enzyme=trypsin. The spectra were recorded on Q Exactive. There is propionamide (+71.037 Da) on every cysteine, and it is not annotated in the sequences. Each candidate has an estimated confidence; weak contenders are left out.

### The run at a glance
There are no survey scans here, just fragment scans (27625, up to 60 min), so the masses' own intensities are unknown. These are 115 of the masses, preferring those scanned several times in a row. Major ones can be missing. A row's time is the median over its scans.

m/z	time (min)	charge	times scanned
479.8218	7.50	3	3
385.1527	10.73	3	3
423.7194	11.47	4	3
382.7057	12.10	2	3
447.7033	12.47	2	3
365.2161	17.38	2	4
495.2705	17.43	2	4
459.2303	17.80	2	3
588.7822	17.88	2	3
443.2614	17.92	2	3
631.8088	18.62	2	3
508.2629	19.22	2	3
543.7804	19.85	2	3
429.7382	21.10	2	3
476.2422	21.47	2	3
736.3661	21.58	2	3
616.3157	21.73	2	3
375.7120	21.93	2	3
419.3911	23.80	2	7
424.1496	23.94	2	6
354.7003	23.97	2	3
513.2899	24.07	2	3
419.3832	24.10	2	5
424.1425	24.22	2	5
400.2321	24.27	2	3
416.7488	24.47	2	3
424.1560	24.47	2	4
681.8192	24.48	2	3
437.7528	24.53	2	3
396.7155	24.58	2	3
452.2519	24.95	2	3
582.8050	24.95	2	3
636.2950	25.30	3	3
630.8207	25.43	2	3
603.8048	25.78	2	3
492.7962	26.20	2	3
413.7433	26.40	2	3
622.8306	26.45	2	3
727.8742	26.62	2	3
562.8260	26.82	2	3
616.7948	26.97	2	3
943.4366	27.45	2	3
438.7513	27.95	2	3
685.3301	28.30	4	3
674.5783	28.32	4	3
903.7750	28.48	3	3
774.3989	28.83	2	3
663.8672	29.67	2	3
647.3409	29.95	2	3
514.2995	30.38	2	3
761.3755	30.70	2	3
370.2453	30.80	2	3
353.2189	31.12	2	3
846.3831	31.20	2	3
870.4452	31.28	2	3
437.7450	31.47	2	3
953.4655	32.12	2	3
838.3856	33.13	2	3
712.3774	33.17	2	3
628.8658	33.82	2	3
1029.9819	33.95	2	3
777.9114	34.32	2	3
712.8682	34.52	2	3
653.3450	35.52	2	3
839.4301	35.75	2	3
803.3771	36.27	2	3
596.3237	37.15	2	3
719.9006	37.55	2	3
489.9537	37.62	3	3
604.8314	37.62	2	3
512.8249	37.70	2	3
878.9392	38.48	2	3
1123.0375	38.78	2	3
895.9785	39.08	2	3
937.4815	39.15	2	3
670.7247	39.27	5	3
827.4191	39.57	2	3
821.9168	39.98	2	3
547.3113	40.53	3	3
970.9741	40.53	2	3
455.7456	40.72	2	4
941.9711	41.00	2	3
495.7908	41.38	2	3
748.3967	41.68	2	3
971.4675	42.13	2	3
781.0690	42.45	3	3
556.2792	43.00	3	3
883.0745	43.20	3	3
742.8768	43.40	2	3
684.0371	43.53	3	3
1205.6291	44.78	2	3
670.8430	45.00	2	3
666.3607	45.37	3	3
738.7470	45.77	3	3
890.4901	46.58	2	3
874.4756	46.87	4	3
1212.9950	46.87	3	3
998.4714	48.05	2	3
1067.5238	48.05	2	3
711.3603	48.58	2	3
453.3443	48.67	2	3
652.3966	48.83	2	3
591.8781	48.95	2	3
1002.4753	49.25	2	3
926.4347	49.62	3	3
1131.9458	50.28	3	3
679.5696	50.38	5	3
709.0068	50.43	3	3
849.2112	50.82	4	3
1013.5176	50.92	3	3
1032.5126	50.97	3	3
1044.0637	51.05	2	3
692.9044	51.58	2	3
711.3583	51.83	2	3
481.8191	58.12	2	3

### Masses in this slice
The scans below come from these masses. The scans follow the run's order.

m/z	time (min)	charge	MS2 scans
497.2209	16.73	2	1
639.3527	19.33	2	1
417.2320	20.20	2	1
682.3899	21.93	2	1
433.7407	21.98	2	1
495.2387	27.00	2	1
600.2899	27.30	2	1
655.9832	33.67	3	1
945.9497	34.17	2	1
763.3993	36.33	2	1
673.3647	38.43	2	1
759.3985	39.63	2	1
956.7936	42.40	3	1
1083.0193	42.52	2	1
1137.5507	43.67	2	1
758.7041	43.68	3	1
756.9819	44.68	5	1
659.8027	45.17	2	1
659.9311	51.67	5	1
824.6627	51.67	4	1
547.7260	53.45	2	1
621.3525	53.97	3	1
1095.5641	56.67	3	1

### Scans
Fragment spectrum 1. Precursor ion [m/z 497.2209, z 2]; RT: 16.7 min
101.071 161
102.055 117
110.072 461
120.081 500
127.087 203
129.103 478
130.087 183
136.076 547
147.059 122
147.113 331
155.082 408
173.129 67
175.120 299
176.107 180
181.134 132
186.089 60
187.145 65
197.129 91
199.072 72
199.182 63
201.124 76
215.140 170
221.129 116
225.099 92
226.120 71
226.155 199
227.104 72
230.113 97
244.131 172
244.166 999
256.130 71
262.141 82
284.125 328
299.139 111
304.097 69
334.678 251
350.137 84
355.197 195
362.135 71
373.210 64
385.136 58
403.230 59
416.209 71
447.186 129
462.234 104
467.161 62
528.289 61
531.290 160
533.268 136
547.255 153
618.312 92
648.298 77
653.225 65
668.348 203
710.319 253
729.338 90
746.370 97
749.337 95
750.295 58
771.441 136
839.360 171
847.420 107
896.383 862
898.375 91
Ions assigned:
ion	m/z
y1	147.11
y2	244.17
y3	373.21
y4	547.26
y5	710.32
y6	839.36
y7	896.38
b2	155.08
b3	284.13
b4	447.19
y1-H2O	129.10
y1-NH3	130.09
y2-H2O	226.16
y3-H2O	355.20
a2	127.09
a3	256.13
internal-EP	227.10
internal-CE	304.10
internal-GEY	350.14
internal-EYC	467.16
E immonium	102.06
Y immonium	136.08
Suggested sequence: PGEYCEPK (prob. 0.99)

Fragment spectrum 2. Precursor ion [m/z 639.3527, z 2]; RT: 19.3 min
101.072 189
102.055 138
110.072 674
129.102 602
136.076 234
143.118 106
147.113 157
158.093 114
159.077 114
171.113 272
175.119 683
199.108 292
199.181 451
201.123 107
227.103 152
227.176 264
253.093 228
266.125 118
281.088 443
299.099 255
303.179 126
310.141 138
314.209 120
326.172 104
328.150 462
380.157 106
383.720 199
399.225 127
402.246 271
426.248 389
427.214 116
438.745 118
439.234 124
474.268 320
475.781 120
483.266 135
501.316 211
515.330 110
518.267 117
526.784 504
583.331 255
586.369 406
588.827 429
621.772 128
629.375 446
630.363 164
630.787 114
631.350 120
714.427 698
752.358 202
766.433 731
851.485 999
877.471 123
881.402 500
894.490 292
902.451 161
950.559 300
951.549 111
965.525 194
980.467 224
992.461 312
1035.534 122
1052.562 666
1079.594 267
Ions assigned:
ion	m/z
y1	175.12
y2	303.18
y3	402.25
y4	515.33
y5	586.37
y6	714.43
y7	851.49
y7++	426.25
y8	950.56
y8++	475.78
y9	1079.59
y10++	588.83
b2	199.11
b3	328.15
b4	427.21
y1-NH3	158.09
b3-H2O	310.14
a2	171.11
a4	399.23
internal-PEV	326.17
Q immonium	101.07
E immonium	102.06
H immonium	110.07
Suggested sequence: TPEVHQALVQR (prob. 0.99)
Probably mixed in: LLSAQHQVQVR, 2+, precursor 639.87. Ions: b2 227.18, b3 314.21, y4 501.32, y5 629.38, y6 766.43, y7 894.49, y8 965.53, y9 1052.56

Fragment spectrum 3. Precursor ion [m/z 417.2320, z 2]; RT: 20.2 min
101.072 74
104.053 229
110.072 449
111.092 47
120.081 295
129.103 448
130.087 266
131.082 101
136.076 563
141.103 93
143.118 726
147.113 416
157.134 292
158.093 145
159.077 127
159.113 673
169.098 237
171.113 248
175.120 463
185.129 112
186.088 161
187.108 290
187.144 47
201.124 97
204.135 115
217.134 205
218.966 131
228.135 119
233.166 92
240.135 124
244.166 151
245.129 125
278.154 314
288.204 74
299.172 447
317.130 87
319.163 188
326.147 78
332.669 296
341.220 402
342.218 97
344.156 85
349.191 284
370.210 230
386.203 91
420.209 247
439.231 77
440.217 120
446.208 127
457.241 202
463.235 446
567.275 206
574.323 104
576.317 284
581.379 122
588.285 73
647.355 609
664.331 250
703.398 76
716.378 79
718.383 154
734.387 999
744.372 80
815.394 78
Ions assigned:
ion	m/z
y1	147.11
y2	278.15
y3	349.19
y4	463.24
y5	576.32
y6	647.36
y7	734.39
b2	187.11
y1-H2O	129.10
y1-NH3	130.09
y4-NH3	446.21
y7-H2O	716.38
b2-H2O	169.10
b3-H2O	240.14
a2	159.11
internal-AIN	299.17
internal-NAM	317.13
internal-AINA	370.21
internal-SAIN	386.20
M immonium	104.05
Suggested sequence: VSAINAMK (prob. 0.99)
Probably mixed in: VAPFTGDK, 2+, precursor 417.72. Ions: b2 171.11, y3 319.16, y4 420.21, y5 567.28, y6 664.33

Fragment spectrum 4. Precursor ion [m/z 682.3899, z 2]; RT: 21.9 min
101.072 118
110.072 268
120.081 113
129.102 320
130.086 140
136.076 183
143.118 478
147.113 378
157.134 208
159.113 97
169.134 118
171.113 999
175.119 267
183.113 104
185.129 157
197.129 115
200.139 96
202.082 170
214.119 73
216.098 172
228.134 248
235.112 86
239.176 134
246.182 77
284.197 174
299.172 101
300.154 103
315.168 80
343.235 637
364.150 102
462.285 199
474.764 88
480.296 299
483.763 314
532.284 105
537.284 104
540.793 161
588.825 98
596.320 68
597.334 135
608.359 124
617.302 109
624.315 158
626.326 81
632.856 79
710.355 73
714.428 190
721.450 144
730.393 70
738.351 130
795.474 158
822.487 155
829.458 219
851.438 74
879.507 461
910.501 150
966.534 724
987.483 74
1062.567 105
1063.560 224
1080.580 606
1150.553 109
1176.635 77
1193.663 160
Ions assigned:
ion	m/z
y1	147.11
y2	246.18
y3	343.24
y4	480.30
y5	608.36
y7	822.49
y8	879.51
y9	966.53
y10	1080.58
y10++	540.79
y11	1193.66
y11++	597.33
y12++	632.86
b2	171.11
b3	284.20
y1-H2O	129.10
y1-NH3	130.09
y4-H2O	462.29
y9-H2O++	474.76
y10-H2O	1062.57
y10-NH3	1063.56
y10-NH3++	532.28
y11-NH3	1176.64
y11-NH3++	588.83
a2	143.12
internal-AL-CO	157.13
internal-PV-CO	169.13
internal-AL	185.13
internal-PV	197.13
internal-LN-CO	200.14
internal-NS	202.08
internal-LN	228.13
internal-ALN	299.17
internal-LNS	315.17
Q immonium	101.07
H immonium	110.07
Suggested sequence: VALNSGTLQHPVK (prob. 0.99)

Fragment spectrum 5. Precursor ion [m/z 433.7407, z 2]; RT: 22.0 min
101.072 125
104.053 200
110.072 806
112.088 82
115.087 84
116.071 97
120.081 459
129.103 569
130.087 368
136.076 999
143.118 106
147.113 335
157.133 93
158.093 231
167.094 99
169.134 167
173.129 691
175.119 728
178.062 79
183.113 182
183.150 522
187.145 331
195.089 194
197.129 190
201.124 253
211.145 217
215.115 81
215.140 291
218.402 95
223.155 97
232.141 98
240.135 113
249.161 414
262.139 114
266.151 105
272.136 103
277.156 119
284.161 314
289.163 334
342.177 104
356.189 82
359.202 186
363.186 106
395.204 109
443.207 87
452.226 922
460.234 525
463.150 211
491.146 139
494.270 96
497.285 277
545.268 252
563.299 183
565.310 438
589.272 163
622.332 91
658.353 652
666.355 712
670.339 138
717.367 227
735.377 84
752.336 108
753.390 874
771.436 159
Ions assigned:
ion	m/z
y1	175.12
y2	232.14
y3	289.16
y4	452.23
y5	565.31
y6	666.36
y7	753.39
b2	201.12
y1-NH3	158.09
y2-NH3	215.12
y3-NH3	272.14
y7-H2O	735.38
b2-H2O	183.11
b3-H2O	284.16
a2	173.13
internal-TL-CO	187.15
internal-TL-H2O	197.13
internal-TL	215.14
internal-LY-CO	249.16
internal-LY	277.16
R-NH3 immonium	112.09
Y immonium	136.08
Suggested sequence: ISTLYGGR (prob. 0.99)

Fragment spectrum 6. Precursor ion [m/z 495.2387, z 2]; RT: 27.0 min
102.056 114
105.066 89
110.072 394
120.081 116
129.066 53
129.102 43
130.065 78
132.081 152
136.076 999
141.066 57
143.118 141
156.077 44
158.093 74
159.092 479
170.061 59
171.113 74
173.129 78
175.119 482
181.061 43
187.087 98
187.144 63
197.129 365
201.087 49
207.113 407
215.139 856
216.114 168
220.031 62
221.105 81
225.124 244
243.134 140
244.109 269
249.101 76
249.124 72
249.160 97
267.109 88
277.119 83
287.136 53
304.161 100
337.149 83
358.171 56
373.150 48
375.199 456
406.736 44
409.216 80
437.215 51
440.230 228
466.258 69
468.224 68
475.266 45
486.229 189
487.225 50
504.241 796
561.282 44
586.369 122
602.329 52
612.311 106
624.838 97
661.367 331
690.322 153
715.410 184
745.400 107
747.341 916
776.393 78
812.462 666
Ions assigned:
ion	m/z
y1	175.12
y2	304.16
y3	375.20
y4	504.24
y5	690.32
y6	747.34
b2	243.13
y1-NH3	158.09
y2-NH3	287.14
y3-NH3	358.17
y4-H2O	486.23
y4-NH3++	244.11
y5-NH3++	337.15
b2-H2O	225.12
b4-H2O	468.22
a1	102.06
a2	215.14
internal-LG-CO	143.12
internal-LG	171.11
internal-EA	201.09
internal-GWE	373.15
W immonium	159.09
Suggested sequence: ELGWEAER (prob. 0.99)

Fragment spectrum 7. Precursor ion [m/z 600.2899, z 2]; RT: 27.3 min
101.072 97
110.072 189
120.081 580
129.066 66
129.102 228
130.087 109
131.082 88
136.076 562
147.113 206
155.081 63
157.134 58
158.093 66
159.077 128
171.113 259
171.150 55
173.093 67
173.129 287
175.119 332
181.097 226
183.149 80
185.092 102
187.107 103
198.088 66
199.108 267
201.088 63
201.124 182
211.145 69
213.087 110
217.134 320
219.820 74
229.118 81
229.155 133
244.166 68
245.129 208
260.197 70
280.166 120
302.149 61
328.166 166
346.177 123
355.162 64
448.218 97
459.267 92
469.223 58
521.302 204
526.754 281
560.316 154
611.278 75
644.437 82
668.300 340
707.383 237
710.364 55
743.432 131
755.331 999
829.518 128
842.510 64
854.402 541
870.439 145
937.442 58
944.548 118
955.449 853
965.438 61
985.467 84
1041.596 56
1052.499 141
Ions assigned:
ion	m/z
y1	175.12
y4	448.22
y5	611.28
y6	668.30
y7	755.33
y8	854.40
y9	955.45
y10	1052.50
y10++	526.75
b2	245.13
b3	346.18
y1-NH3	158.09
y9-H2O	937.44
y9-H2O++	469.22
b3-H2O	328.17
a2	217.13
internal-PT-CO	171.11
internal-TV-CO	173.13
internal-PT-H2O	181.10
internal-VS	187.11
internal-PT	199.11
internal-TV	201.12
F immonium	120.08
Y immonium	136.08
Suggested sequence: FPTVSGYSGER (prob. 0.99)

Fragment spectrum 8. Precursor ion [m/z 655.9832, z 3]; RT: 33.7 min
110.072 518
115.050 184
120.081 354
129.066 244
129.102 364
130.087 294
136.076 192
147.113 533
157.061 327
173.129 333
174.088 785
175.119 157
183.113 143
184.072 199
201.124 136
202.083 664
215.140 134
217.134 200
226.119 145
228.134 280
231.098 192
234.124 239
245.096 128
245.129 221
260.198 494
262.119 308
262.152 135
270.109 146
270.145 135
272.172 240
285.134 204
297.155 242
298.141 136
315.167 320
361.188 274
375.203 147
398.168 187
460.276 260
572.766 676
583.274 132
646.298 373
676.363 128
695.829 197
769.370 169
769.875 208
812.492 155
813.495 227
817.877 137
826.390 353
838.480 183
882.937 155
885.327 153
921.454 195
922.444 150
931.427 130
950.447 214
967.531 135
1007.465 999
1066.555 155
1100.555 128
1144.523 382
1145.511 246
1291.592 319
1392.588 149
Ions assigned:
ion	m/z
y1	147.11
y2	260.20
y4	460.28
y10	950.45
y11	1007.47
y12	1144.52
y12++	572.77
y13	1291.59
y13++	646.30
y14++	695.83
y15++	769.37
y16++	826.39
y17++	882.94
b2	202.08
b3	315.17
y1-H2O	129.10
y1-NH3	130.09
y16-NH3++	817.88
b2-H2O	184.07
b3-H2O	297.16
b3-NH3	298.14
a2	174.09
internal-GG	115.05
internal-SL-CO	173.13
internal-SL-H2O	183.11
internal-SL	201.12
internal-LN	228.13
internal-NF-CO	234.12
internal-NF	262.12
internal-FH	285.13
internal-NFV	361.19
internal-LNF	375.20
H immonium	110.07
F immonium	120.08
y15++ 13C	769.88
Suggested sequence: NSLNFVFHGGSGSSDAEIK (prob. 0.99)

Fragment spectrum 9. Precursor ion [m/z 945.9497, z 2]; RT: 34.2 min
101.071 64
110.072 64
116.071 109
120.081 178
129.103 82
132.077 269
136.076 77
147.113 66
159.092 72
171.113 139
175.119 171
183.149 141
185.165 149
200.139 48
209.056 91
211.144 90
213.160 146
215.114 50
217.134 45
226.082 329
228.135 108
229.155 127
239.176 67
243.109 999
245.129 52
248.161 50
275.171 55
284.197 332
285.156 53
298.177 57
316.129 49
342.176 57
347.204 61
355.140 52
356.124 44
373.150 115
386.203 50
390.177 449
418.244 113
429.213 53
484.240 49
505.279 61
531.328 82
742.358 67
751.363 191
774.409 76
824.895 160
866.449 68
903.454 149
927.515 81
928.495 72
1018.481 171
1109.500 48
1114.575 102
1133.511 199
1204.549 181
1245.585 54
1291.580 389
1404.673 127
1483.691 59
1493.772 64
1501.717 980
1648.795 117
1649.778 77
Ions assigned:
ion	m/z
y1	175.12
y3	347.20
y4	418.24
y5	531.33
y7	774.41
y8	903.45
y9	1018.48
y10	1133.51
y11	1204.55
y12	1291.58
y13	1404.67
y14	1501.72
y14++	751.36
y15	1648.80
y15++	824.90
b2	243.11
b3	390.18
y14-H2O	1483.69
y14-H2O++	742.36
b2-NH3	226.08
b3-NH3	373.15
a2	215.11
internal-PL-CO	183.15
internal-PL	211.14
internal-FP-CO	217.13
internal-FP	245.13
internal-PLS	298.18
internal-PLSAD	484.24
Q immonium	101.07
F immonium	120.08
Suggested sequence: NQFPLSADDENEIATAR (prob. 0.99)

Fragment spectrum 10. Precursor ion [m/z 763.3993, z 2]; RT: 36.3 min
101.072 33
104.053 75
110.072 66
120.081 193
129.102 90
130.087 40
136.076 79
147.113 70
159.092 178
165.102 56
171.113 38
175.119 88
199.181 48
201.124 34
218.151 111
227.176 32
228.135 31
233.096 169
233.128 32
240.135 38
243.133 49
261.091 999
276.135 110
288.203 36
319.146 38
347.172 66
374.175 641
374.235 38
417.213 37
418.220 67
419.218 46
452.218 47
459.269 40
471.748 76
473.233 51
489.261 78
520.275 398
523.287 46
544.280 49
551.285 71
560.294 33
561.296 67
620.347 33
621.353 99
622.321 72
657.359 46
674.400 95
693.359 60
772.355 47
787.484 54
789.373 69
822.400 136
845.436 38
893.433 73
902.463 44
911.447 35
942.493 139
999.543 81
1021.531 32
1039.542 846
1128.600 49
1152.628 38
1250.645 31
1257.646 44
Ions assigned:
ion	m/z
y1	147.11
y2	218.15
y8	845.44
y9	942.49
y9++	471.75
y10	1039.54
y10++	520.28
y11	1152.63
b2	261.09
b3	374.18
y1-H2O	129.10
y1-NH3	130.09
y2-NH3	201.12
y10-H2O	1021.53
a2	233.10
internal-VA	171.11
internal-LL-CO	199.18
internal-LL	227.18
internal-QV	228.14
internal-EL	243.13
internal-PPEQV	551.29
internal-PPEQVA	622.32
Q immonium	101.07
M immonium	104.05
Suggested sequence: MELLPPEQVAAEAK (prob. 0.99)

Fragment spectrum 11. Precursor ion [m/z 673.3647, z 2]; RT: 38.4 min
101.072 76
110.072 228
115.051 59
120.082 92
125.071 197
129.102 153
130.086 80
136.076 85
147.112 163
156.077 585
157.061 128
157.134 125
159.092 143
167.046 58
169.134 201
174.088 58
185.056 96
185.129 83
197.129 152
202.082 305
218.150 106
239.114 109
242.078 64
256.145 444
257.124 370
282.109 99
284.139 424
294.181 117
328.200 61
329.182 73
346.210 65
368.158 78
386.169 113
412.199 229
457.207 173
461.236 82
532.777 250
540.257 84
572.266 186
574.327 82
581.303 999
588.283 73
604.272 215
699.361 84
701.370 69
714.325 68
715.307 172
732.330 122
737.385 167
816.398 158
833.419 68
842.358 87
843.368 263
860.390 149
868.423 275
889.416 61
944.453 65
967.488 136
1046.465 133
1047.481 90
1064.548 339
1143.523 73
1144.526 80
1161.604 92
Ions assigned:
ion	m/z
y1	147.11
y2	218.15
y3	346.21
y4	461.24
y5	574.33
y6	737.39
y7	868.42
y8	967.49
y9	1064.55
y9++	532.78
y10	1161.60
y10++	581.30
b2	185.13
y1-H2O	129.10
y1-NH3	130.09
y3-H2O	328.20
y3-NH3	329.18
a2	157.13
internal-PPV	294.18
internal-PPVMY	588.28
internal-PPVMYL	701.37
Q immonium	101.07
Y immonium	136.08
Suggested sequence: IAPPVMYLDQAK (prob. 0.99)

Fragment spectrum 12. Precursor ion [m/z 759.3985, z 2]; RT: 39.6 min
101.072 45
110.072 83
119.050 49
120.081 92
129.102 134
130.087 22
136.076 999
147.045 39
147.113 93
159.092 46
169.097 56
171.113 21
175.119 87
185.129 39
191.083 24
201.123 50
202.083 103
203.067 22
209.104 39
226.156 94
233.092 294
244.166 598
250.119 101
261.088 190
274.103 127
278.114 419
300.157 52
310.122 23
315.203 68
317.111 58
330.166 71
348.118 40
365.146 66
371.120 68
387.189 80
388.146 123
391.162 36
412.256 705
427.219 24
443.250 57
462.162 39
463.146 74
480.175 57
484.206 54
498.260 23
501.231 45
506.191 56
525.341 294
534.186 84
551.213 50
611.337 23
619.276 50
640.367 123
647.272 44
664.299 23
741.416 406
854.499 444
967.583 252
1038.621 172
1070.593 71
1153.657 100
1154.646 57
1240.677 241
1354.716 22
Ions assigned:
ion	m/z
y1	147.11
y2	244.17
y3	315.20
y4	412.26
y5	525.34
y6	640.37
y7	741.42
y8	854.50
y9	967.58
y10	1038.62
y11	1153.66
y12	1240.68
y13	1354.72
b2	278.11
b3	365.15
b4	480.18
b5	551.21
b6	664.30
y1-H2O	129.10
y1-NH3	130.09
y2-H2O	226.16
b2-NH3	261.09
b3-NH3	348.12
b4-H2O	462.16
b4-NH3	463.15
b5-NH3	534.19
b6-NH3	647.27
a2	250.12
internal-PA	169.10
internal-AL	185.13
internal-NS	202.08
internal-SD	203.07
internal-SDA	274.10
internal-DAL	300.16
internal-NSD	317.11
internal-LTD	330.17
internal-SDAL	387.19
internal-NSDA	388.15
internal-TDLP	427.22
internal-LLTD	443.25
Y immonium	136.08
Suggested sequence: YNSDALLTDLPAPK (prob. 0.99)

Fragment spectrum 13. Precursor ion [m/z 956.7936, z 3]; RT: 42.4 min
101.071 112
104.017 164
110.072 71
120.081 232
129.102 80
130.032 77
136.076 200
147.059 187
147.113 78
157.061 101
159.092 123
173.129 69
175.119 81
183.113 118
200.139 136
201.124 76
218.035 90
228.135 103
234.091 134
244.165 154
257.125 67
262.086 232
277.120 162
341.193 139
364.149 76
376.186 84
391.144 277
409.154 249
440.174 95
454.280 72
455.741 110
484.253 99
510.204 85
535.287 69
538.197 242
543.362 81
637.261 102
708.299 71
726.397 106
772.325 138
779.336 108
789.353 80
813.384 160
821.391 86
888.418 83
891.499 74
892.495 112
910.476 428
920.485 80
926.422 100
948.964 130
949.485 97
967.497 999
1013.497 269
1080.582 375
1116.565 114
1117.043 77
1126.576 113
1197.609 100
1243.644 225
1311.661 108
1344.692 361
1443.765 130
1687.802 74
Ions assigned:
ion	m/z
y1	147.11
y3	341.19
y4	454.28
y7	726.40
y9	910.48
y9++	455.74
y10	967.50
y10++	484.25
y11	1080.58
y12	1243.64
y13	1344.69
y14	1443.77
y22++	1116.57
b2	262.09
b3	409.15
b4	538.20
b5	637.26
b6	708.30
b7	779.34
b8	926.42
y1-H2O	129.10
y10-H2O	949.49
b3-H2O	391.14
a1	147.06
a2	234.09
a4	510.20
internal-VT-CO	173.13
internal-VT-H2O	183.11
internal-QV-CO	200.14
internal-VT	201.12
internal-QV	228.14
internal-QGA	257.13
internal-FE	277.12
internal-SFE	364.15
internal-FEV	376.19
Q immonium	101.07
H immonium	110.07
F immonium	120.08
Y immonium	136.08
Suggested sequence: CSFEVAAFDQGAQVTYLGPSGSQIGHK (prob. 0.99)

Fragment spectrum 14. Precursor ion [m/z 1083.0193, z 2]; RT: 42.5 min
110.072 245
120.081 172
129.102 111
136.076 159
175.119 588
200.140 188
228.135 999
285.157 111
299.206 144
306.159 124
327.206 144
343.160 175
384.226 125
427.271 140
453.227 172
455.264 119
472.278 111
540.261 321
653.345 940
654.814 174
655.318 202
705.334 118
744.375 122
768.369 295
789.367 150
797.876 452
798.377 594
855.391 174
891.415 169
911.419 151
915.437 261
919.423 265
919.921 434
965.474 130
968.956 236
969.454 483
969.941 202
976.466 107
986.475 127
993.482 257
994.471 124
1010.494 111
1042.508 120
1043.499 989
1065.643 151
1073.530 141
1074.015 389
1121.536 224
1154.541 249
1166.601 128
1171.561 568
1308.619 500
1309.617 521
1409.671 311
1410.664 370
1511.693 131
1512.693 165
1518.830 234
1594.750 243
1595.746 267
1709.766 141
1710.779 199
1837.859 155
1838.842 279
Ions assigned:
ion	m/z
y1	175.12
y2	306.16
y3	453.23
y4	540.26
y5	653.35
y6	768.37
y7	915.44
y8	986.48
y9	1043.50
y10	1171.56
y11	1308.62
y11++	654.81
y12	1409.67
y12++	705.33
y14	1594.75
y14++	797.88
y15	1709.77
y15++	855.39
y17++	919.42
y18++	968.96
b3	228.14
b4	327.21
b5	384.23
b6	455.26
b11	993.48
b12	1121.54
b16	1511.69
y8-NH3	969.45
y10-NH3	1154.54
y14-NH3++	789.37
a3	200.14
a4	299.21
precursor-NH3++	1074.02
internal-VGAD	343.16
H immonium	110.07
F immonium	120.08
y11++ 13C	655.32
y14++ 13C	798.38
y17++ 13C	919.92
y11 13C	1309.62
y12 13C	1410.66
b16 13C	1512.69
y14 13C	1595.75
y15 13C	1710.78
Suggested sequence: GGIVGADGQTHQGAFDLSFMR isolated at M+1 (prob. 0.95)

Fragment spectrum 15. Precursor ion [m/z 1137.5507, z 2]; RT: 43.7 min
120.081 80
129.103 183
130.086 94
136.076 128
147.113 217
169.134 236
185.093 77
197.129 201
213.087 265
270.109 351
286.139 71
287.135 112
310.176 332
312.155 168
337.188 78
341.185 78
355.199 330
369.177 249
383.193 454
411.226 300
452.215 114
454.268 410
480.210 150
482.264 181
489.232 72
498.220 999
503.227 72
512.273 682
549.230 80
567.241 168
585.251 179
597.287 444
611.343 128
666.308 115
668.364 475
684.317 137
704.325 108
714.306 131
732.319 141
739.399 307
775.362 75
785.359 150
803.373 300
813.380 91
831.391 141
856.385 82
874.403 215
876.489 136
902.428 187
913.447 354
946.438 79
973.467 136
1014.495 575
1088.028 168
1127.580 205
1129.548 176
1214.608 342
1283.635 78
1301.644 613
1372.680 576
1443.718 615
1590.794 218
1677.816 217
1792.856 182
Ions assigned:
ion	m/z
y1	147.11
y2	310.18
y3	411.23
y4	512.27
y5	611.34
y6	668.36
y7	739.40
y8	913.45
y9	1014.50
y10	1127.58
y11	1214.61
y12	1301.64
y13	1372.68
y14	1443.72
y15	1590.79
y16	1677.82
y17	1792.86
y21++	1088.03
b2	197.13
b3	312.16
b4	369.18
b5	482.26
b6	597.29
b7	684.32
b8	831.39
b9	902.43
b10	973.47
y1-H2O	129.10
y1-NH3	130.09
y12-H2O	1283.64
b7-H2O	666.31
b8-H2O	813.38
a2	169.13
a4	341.19
a5	454.27
internal-PD-CO	185.09
internal-PD	213.09
internal-PDG	270.11
internal-DGL	286.14
internal-PDGL	383.19
internal-PDGLD	498.22
internal-PDGLDS	585.25
F immonium	120.08
Y immonium	136.08
Suggested sequence: VPDGLDSFAASSITCAGVTTYK (prob. 0.99)

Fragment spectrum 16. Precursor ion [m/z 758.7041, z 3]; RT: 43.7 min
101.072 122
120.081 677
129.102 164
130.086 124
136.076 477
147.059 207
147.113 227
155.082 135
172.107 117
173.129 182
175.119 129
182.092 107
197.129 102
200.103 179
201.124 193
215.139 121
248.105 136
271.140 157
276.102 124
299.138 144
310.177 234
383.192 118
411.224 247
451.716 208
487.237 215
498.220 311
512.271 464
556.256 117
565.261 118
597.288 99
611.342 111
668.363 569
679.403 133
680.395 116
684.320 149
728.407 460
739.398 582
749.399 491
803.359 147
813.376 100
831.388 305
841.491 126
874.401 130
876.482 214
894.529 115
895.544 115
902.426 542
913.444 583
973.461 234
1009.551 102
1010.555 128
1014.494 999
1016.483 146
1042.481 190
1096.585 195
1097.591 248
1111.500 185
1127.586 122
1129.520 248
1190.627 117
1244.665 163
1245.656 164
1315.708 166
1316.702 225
The same neutral mass as scan 15, in a different charge state and at about the same time. Shared peaks include scan 15's y3, y4, y5, y6, y7, y8, y9 and y10.
Ions assigned:
ion	m/z
y1	147.11
y2	310.18
y3	411.22
y4	512.27
y5	611.34
y6	668.36
y7	739.40
y8	913.44
y9	1014.49
y10	1127.59
b2	197.13
b6	597.29
b7	684.32
b8	831.39
b9	902.43
b10	973.46
y1-H2O	129.10
y1-NH3	130.09
b8-H2O	813.38
b11-H2O	1042.48
b12-H2O	1129.52
internal-SI-CO	173.13
internal-SI	201.12
internal-IT	215.14
internal-TC-CO	248.11
internal-TC	276.10
internal-PDGL	383.19
internal-PDGLD	498.22
F immonium	120.08
Y immonium	136.08
Suggested sequence: VPDGLDSFAASSITCAGVTTYK (prob. 0.98)

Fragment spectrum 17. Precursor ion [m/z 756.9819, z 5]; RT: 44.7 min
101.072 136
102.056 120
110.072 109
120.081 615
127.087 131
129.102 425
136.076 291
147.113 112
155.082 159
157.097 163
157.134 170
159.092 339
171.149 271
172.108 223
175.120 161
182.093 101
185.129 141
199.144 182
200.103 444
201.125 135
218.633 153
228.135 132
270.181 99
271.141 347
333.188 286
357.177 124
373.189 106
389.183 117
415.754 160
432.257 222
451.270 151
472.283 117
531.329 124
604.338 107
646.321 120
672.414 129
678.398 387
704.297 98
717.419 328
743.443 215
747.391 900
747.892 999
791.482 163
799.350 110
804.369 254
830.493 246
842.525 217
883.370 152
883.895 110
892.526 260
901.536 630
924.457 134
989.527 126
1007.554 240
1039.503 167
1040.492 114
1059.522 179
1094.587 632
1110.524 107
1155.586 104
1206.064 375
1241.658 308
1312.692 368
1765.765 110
Ions assigned:
ion	m/z
y1	147.11
y9	1059.52
y15	1765.77
y20++	1206.06
y20+++	804.37
y31+++	1155.59
b3++	159.09
b6	604.34
b7	717.42
b8	830.49
b8++	415.75
b9	901.54
b9++	451.27
y1-H2O	129.10
internal-AGV	228.14
internal-AGVE	357.18
internal-PYQ	389.18
internal-PYQEK	646.32
Q immonium	101.07
E immonium	102.06
H immonium	110.07
F immonium	120.08
Y immonium	136.08
Suggested sequence: KTSSLSILAIAGVEPYQEKPGEEYMNDAQLSHFK (prob. 0.90)
Probably mixed in: QAAFSDTIFVVGTR, 2+, precursor 756.40. Ions: y1 175.12, b2 200.10, b3 271.14, y3 333.19, y4 432.26, y6 678.40, y7 791.48, y8 892.53, y9 1007.55, y10 1094.59, y11 1241.66, y12 1312.69

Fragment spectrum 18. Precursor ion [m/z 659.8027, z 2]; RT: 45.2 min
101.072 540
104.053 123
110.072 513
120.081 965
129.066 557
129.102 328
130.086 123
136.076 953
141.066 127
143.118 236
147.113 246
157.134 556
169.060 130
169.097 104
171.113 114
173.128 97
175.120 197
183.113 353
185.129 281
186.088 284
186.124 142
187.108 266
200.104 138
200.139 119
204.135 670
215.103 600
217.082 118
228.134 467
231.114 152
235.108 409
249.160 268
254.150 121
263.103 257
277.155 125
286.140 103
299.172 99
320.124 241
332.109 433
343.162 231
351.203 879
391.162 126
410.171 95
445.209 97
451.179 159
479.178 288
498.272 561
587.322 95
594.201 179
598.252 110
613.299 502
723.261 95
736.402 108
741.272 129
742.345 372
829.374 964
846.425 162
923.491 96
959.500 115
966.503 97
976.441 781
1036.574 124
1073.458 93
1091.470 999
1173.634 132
Ions assigned:
ion	m/z
y1	147.11
y2	204.14
y3	351.20
y4	498.27
y5	613.30
y6	742.35
y7	829.37
y8	976.44
y9	1091.47
b2	129.07
b3	228.13
b4	343.16
y1-H2O	129.10
y1-NH3	130.09
y2-H2O	186.12
y2-NH3	187.11
y9-H2O	1073.46
a2	101.07
a3	200.14
internal-AV-CO	143.12
internal-AV	171.11
internal-VD	215.10
internal-SE	217.08
internal-FS	235.11
internal-DF	263.10
internal-AVD	286.14
internal-SED	332.11
internal-DFF	410.17
internal-DFSE	479.18
F immonium	120.08
Suggested sequence: GAVDFSEDFFGK (prob. 0.99)

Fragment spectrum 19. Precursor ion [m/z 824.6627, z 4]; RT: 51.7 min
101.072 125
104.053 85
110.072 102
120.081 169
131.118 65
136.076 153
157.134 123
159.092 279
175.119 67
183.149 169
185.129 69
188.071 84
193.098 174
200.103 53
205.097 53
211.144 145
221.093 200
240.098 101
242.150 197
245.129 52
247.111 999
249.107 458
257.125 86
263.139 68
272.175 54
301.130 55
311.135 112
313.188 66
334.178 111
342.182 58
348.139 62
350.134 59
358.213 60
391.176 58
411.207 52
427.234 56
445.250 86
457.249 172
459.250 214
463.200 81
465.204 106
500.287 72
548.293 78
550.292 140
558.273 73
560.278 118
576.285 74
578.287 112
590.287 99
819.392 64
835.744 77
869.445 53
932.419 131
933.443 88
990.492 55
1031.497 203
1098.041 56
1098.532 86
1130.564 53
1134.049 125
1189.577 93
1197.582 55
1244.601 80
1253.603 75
Ions assigned:
ion	m/z
y1	205.10
y2	391.18
y14++	819.39
y16++	933.44
y19++	1098.04
y21++	1197.58
b2	221.09
b3	334.18
b5	590.29
y18-H2O++	1031.50
a2	193.10
internal-QAL	313.19
Q immonium	101.07
H immonium	110.07
F immonium	120.08
Y immonium	136.08
W immonium	159.09
Suggested sequence: GYLQQALQQADTLEVGHGIGPVHHFHAWW (prob. 0.90)

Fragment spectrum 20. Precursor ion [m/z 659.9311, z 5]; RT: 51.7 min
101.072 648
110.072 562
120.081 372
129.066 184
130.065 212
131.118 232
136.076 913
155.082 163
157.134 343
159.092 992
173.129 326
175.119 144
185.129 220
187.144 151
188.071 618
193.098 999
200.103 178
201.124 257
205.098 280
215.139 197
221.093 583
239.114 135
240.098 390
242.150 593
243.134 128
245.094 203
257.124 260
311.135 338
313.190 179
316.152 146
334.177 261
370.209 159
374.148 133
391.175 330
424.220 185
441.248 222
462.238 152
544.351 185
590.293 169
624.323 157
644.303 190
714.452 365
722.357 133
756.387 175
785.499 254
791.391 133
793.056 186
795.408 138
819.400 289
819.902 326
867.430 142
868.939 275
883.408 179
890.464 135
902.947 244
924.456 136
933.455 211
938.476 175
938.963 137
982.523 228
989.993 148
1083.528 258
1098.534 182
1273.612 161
Same neutral mass as scan 19, at another charge and at about the same time. Recurring here: that scan's b2, b3, b5, y1, y2, y14++ and y16++.
Ions assigned:
ion	m/z
y1	205.10
y2	391.18
y6	883.41
y10	1273.61
y12++	722.36
y14++	819.40
y15++	868.94
y16++	933.46
y17++	989.99
b2	221.09
b3	334.18
b4	462.24
b5	590.29
y16-H2O++	924.46
b6-NH3	644.30
a2	193.10
internal-GP	155.08
internal-AL-CO	157.13
internal-AL	185.13
internal-TL-CO	187.14
internal-QA	200.10
internal-TL	215.14
internal-LQ	242.15
internal-LE	243.13
internal-QQ	257.12
internal-QAL	313.19
internal-LQQ	370.21
internal-LQQA	441.25
Q immonium	101.07
H immonium	110.07
F immonium	120.08
Y immonium	136.08
W immonium	159.09
y14++ 13C	819.90
Suggested sequence: GYLQQALQQADTLEVGHGIGPVHHFHAWW (prob. 0.90)

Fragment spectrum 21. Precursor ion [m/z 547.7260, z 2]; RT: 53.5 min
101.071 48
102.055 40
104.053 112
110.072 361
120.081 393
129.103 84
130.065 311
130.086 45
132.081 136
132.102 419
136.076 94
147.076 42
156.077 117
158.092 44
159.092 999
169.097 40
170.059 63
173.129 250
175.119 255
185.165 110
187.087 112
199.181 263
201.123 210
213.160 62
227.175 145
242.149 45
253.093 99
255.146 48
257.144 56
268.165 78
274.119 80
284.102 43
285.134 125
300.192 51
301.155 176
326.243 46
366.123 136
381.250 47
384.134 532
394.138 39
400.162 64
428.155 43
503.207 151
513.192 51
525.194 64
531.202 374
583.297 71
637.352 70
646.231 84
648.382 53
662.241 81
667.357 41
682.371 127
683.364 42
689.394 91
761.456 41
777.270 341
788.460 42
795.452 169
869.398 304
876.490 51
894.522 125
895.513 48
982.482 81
Ions assigned:
ion	m/z
y1	132.10
b3	384.13
b4	531.20
b5	662.24
b6	777.27
b3-H2O	366.12
b4-H2O	513.19
a4	503.21
internal-DH	253.09
internal-HF	285.13
internal-DHF	400.16
M immonium	104.05
H immonium	110.07
F immonium	120.08
W immonium	159.09
Suggested sequence: MDHFMDWL (prob. 0.98)

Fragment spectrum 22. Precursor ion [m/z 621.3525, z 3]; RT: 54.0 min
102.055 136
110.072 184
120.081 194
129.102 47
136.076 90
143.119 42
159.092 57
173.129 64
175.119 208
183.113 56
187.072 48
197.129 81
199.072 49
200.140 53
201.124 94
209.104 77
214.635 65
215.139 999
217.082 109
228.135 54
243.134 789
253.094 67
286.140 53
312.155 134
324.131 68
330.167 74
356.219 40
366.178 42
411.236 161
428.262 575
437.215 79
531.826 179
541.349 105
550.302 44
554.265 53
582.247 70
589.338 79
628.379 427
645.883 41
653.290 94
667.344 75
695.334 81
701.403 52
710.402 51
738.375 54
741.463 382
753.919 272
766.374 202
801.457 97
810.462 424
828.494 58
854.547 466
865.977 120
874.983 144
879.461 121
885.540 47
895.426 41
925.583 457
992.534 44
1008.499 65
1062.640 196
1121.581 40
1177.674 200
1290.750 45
Ions assigned:
ion	m/z
y1	175.12
y4	428.26
y4++	214.64
y5	541.35
y6	628.38
y7	741.46
y8	854.55
y9	925.58
y10	1062.64
y10++	531.83
y11	1177.67
y11++	589.34
y12	1290.75
y12++	645.88
y13++	710.40
y14++	753.92
y15++	810.46
y16++	874.98
b2	243.13
b3	356.22
b9	1008.50
b10	1121.58
y4-NH3	411.24
y13-H2O++	701.40
y15-H2O++	801.46
y16-H2O++	865.98
a2	215.14
internal-LS-CO	173.13
internal-LS-H2O	183.11
internal-SE-H2O	199.07
internal-LS	201.12
internal-HA	209.10
internal-SE	217.08
internal-DH	253.09
internal-ELS-H2O	312.16
internal-DHA	324.13
internal-ELS	330.17
internal-IDH	366.18
internal-IDHA	437.22
E immonium	102.06
H immonium	110.07
Suggested sequence: IELSEIDHALLSLPGVR (prob. 0.99)

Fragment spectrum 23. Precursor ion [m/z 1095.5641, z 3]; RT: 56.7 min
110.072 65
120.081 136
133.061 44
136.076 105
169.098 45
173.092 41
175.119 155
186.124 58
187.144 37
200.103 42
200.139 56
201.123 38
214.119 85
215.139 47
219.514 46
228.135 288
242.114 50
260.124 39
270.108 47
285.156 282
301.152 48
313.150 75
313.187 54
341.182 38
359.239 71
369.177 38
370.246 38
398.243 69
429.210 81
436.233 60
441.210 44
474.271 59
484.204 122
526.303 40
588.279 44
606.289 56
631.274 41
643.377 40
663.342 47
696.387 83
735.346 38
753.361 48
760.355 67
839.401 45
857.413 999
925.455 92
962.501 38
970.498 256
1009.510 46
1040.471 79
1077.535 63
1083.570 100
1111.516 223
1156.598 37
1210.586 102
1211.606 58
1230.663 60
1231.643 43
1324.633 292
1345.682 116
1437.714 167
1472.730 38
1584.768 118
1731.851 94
Ions assigned:
ion	m/z
y1	175.12
y3	359.24
y4	474.27
y7	760.36
y8	857.41
y8++	429.21
y9	970.50
y10	1083.57
y11	1230.66
y12	1345.68
b2	228.14
b3	285.16
b4	398.24
y8-H2O	839.40
a2	200.14
a4	370.25
internal-SI	201.12
internal-PDG	270.11
internal-PDGV	369.18
internal-PDGVD	484.20
internal-PDGVDF	631.27
F immonium	120.08
Suggested sequence: NLGIPVFSIVDTNSNPDGVDFIIPGNDDAIR (prob. 0.90)

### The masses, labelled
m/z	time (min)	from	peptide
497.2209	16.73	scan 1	PGEYCEPK
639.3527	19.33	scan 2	TPEVHQALVQR
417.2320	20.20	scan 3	VSAINAMK
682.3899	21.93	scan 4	VALNSGTLQHPVK
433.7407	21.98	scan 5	ISTLYGGR
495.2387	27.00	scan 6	ELGWEAER
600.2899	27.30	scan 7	FPTVSGYSGER
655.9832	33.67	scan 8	NSLNFVFHGGSGSSDAEIK
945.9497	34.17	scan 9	NQFPLSADDENEIATAR
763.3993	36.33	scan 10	MELLPPEQVAAEAK
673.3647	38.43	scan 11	IAPPVMYLDQAK
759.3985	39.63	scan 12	YNSDALLTDLPAPK
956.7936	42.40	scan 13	CSFEVAAFDQGAQVTYLGPSGSQIGHK
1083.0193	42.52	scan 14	GGIVGADGQTHQGAFDLSFMR isolated at M+1
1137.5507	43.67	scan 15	VPDGLDSFAASSITCAGVTTYK
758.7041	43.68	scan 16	VPDGLDSFAASSITCAGVTTYK
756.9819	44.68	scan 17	KTSSLSILAIAGVEPYQEKPGEEYMNDAQLSHFK
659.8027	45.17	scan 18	GAVDFSEDFFGK
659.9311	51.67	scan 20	GYLQQALQQADTLEVGHGIGPVHHFHAWW
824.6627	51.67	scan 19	GYLQQALQQADTLEVGHGIGPVHHFHAWW
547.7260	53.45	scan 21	MDHFMDWL
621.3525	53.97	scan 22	IELSEIDHALLSLPGVR
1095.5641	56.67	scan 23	NLGIPVFSIVDTNSNPDGVDFIIPGNDDAIR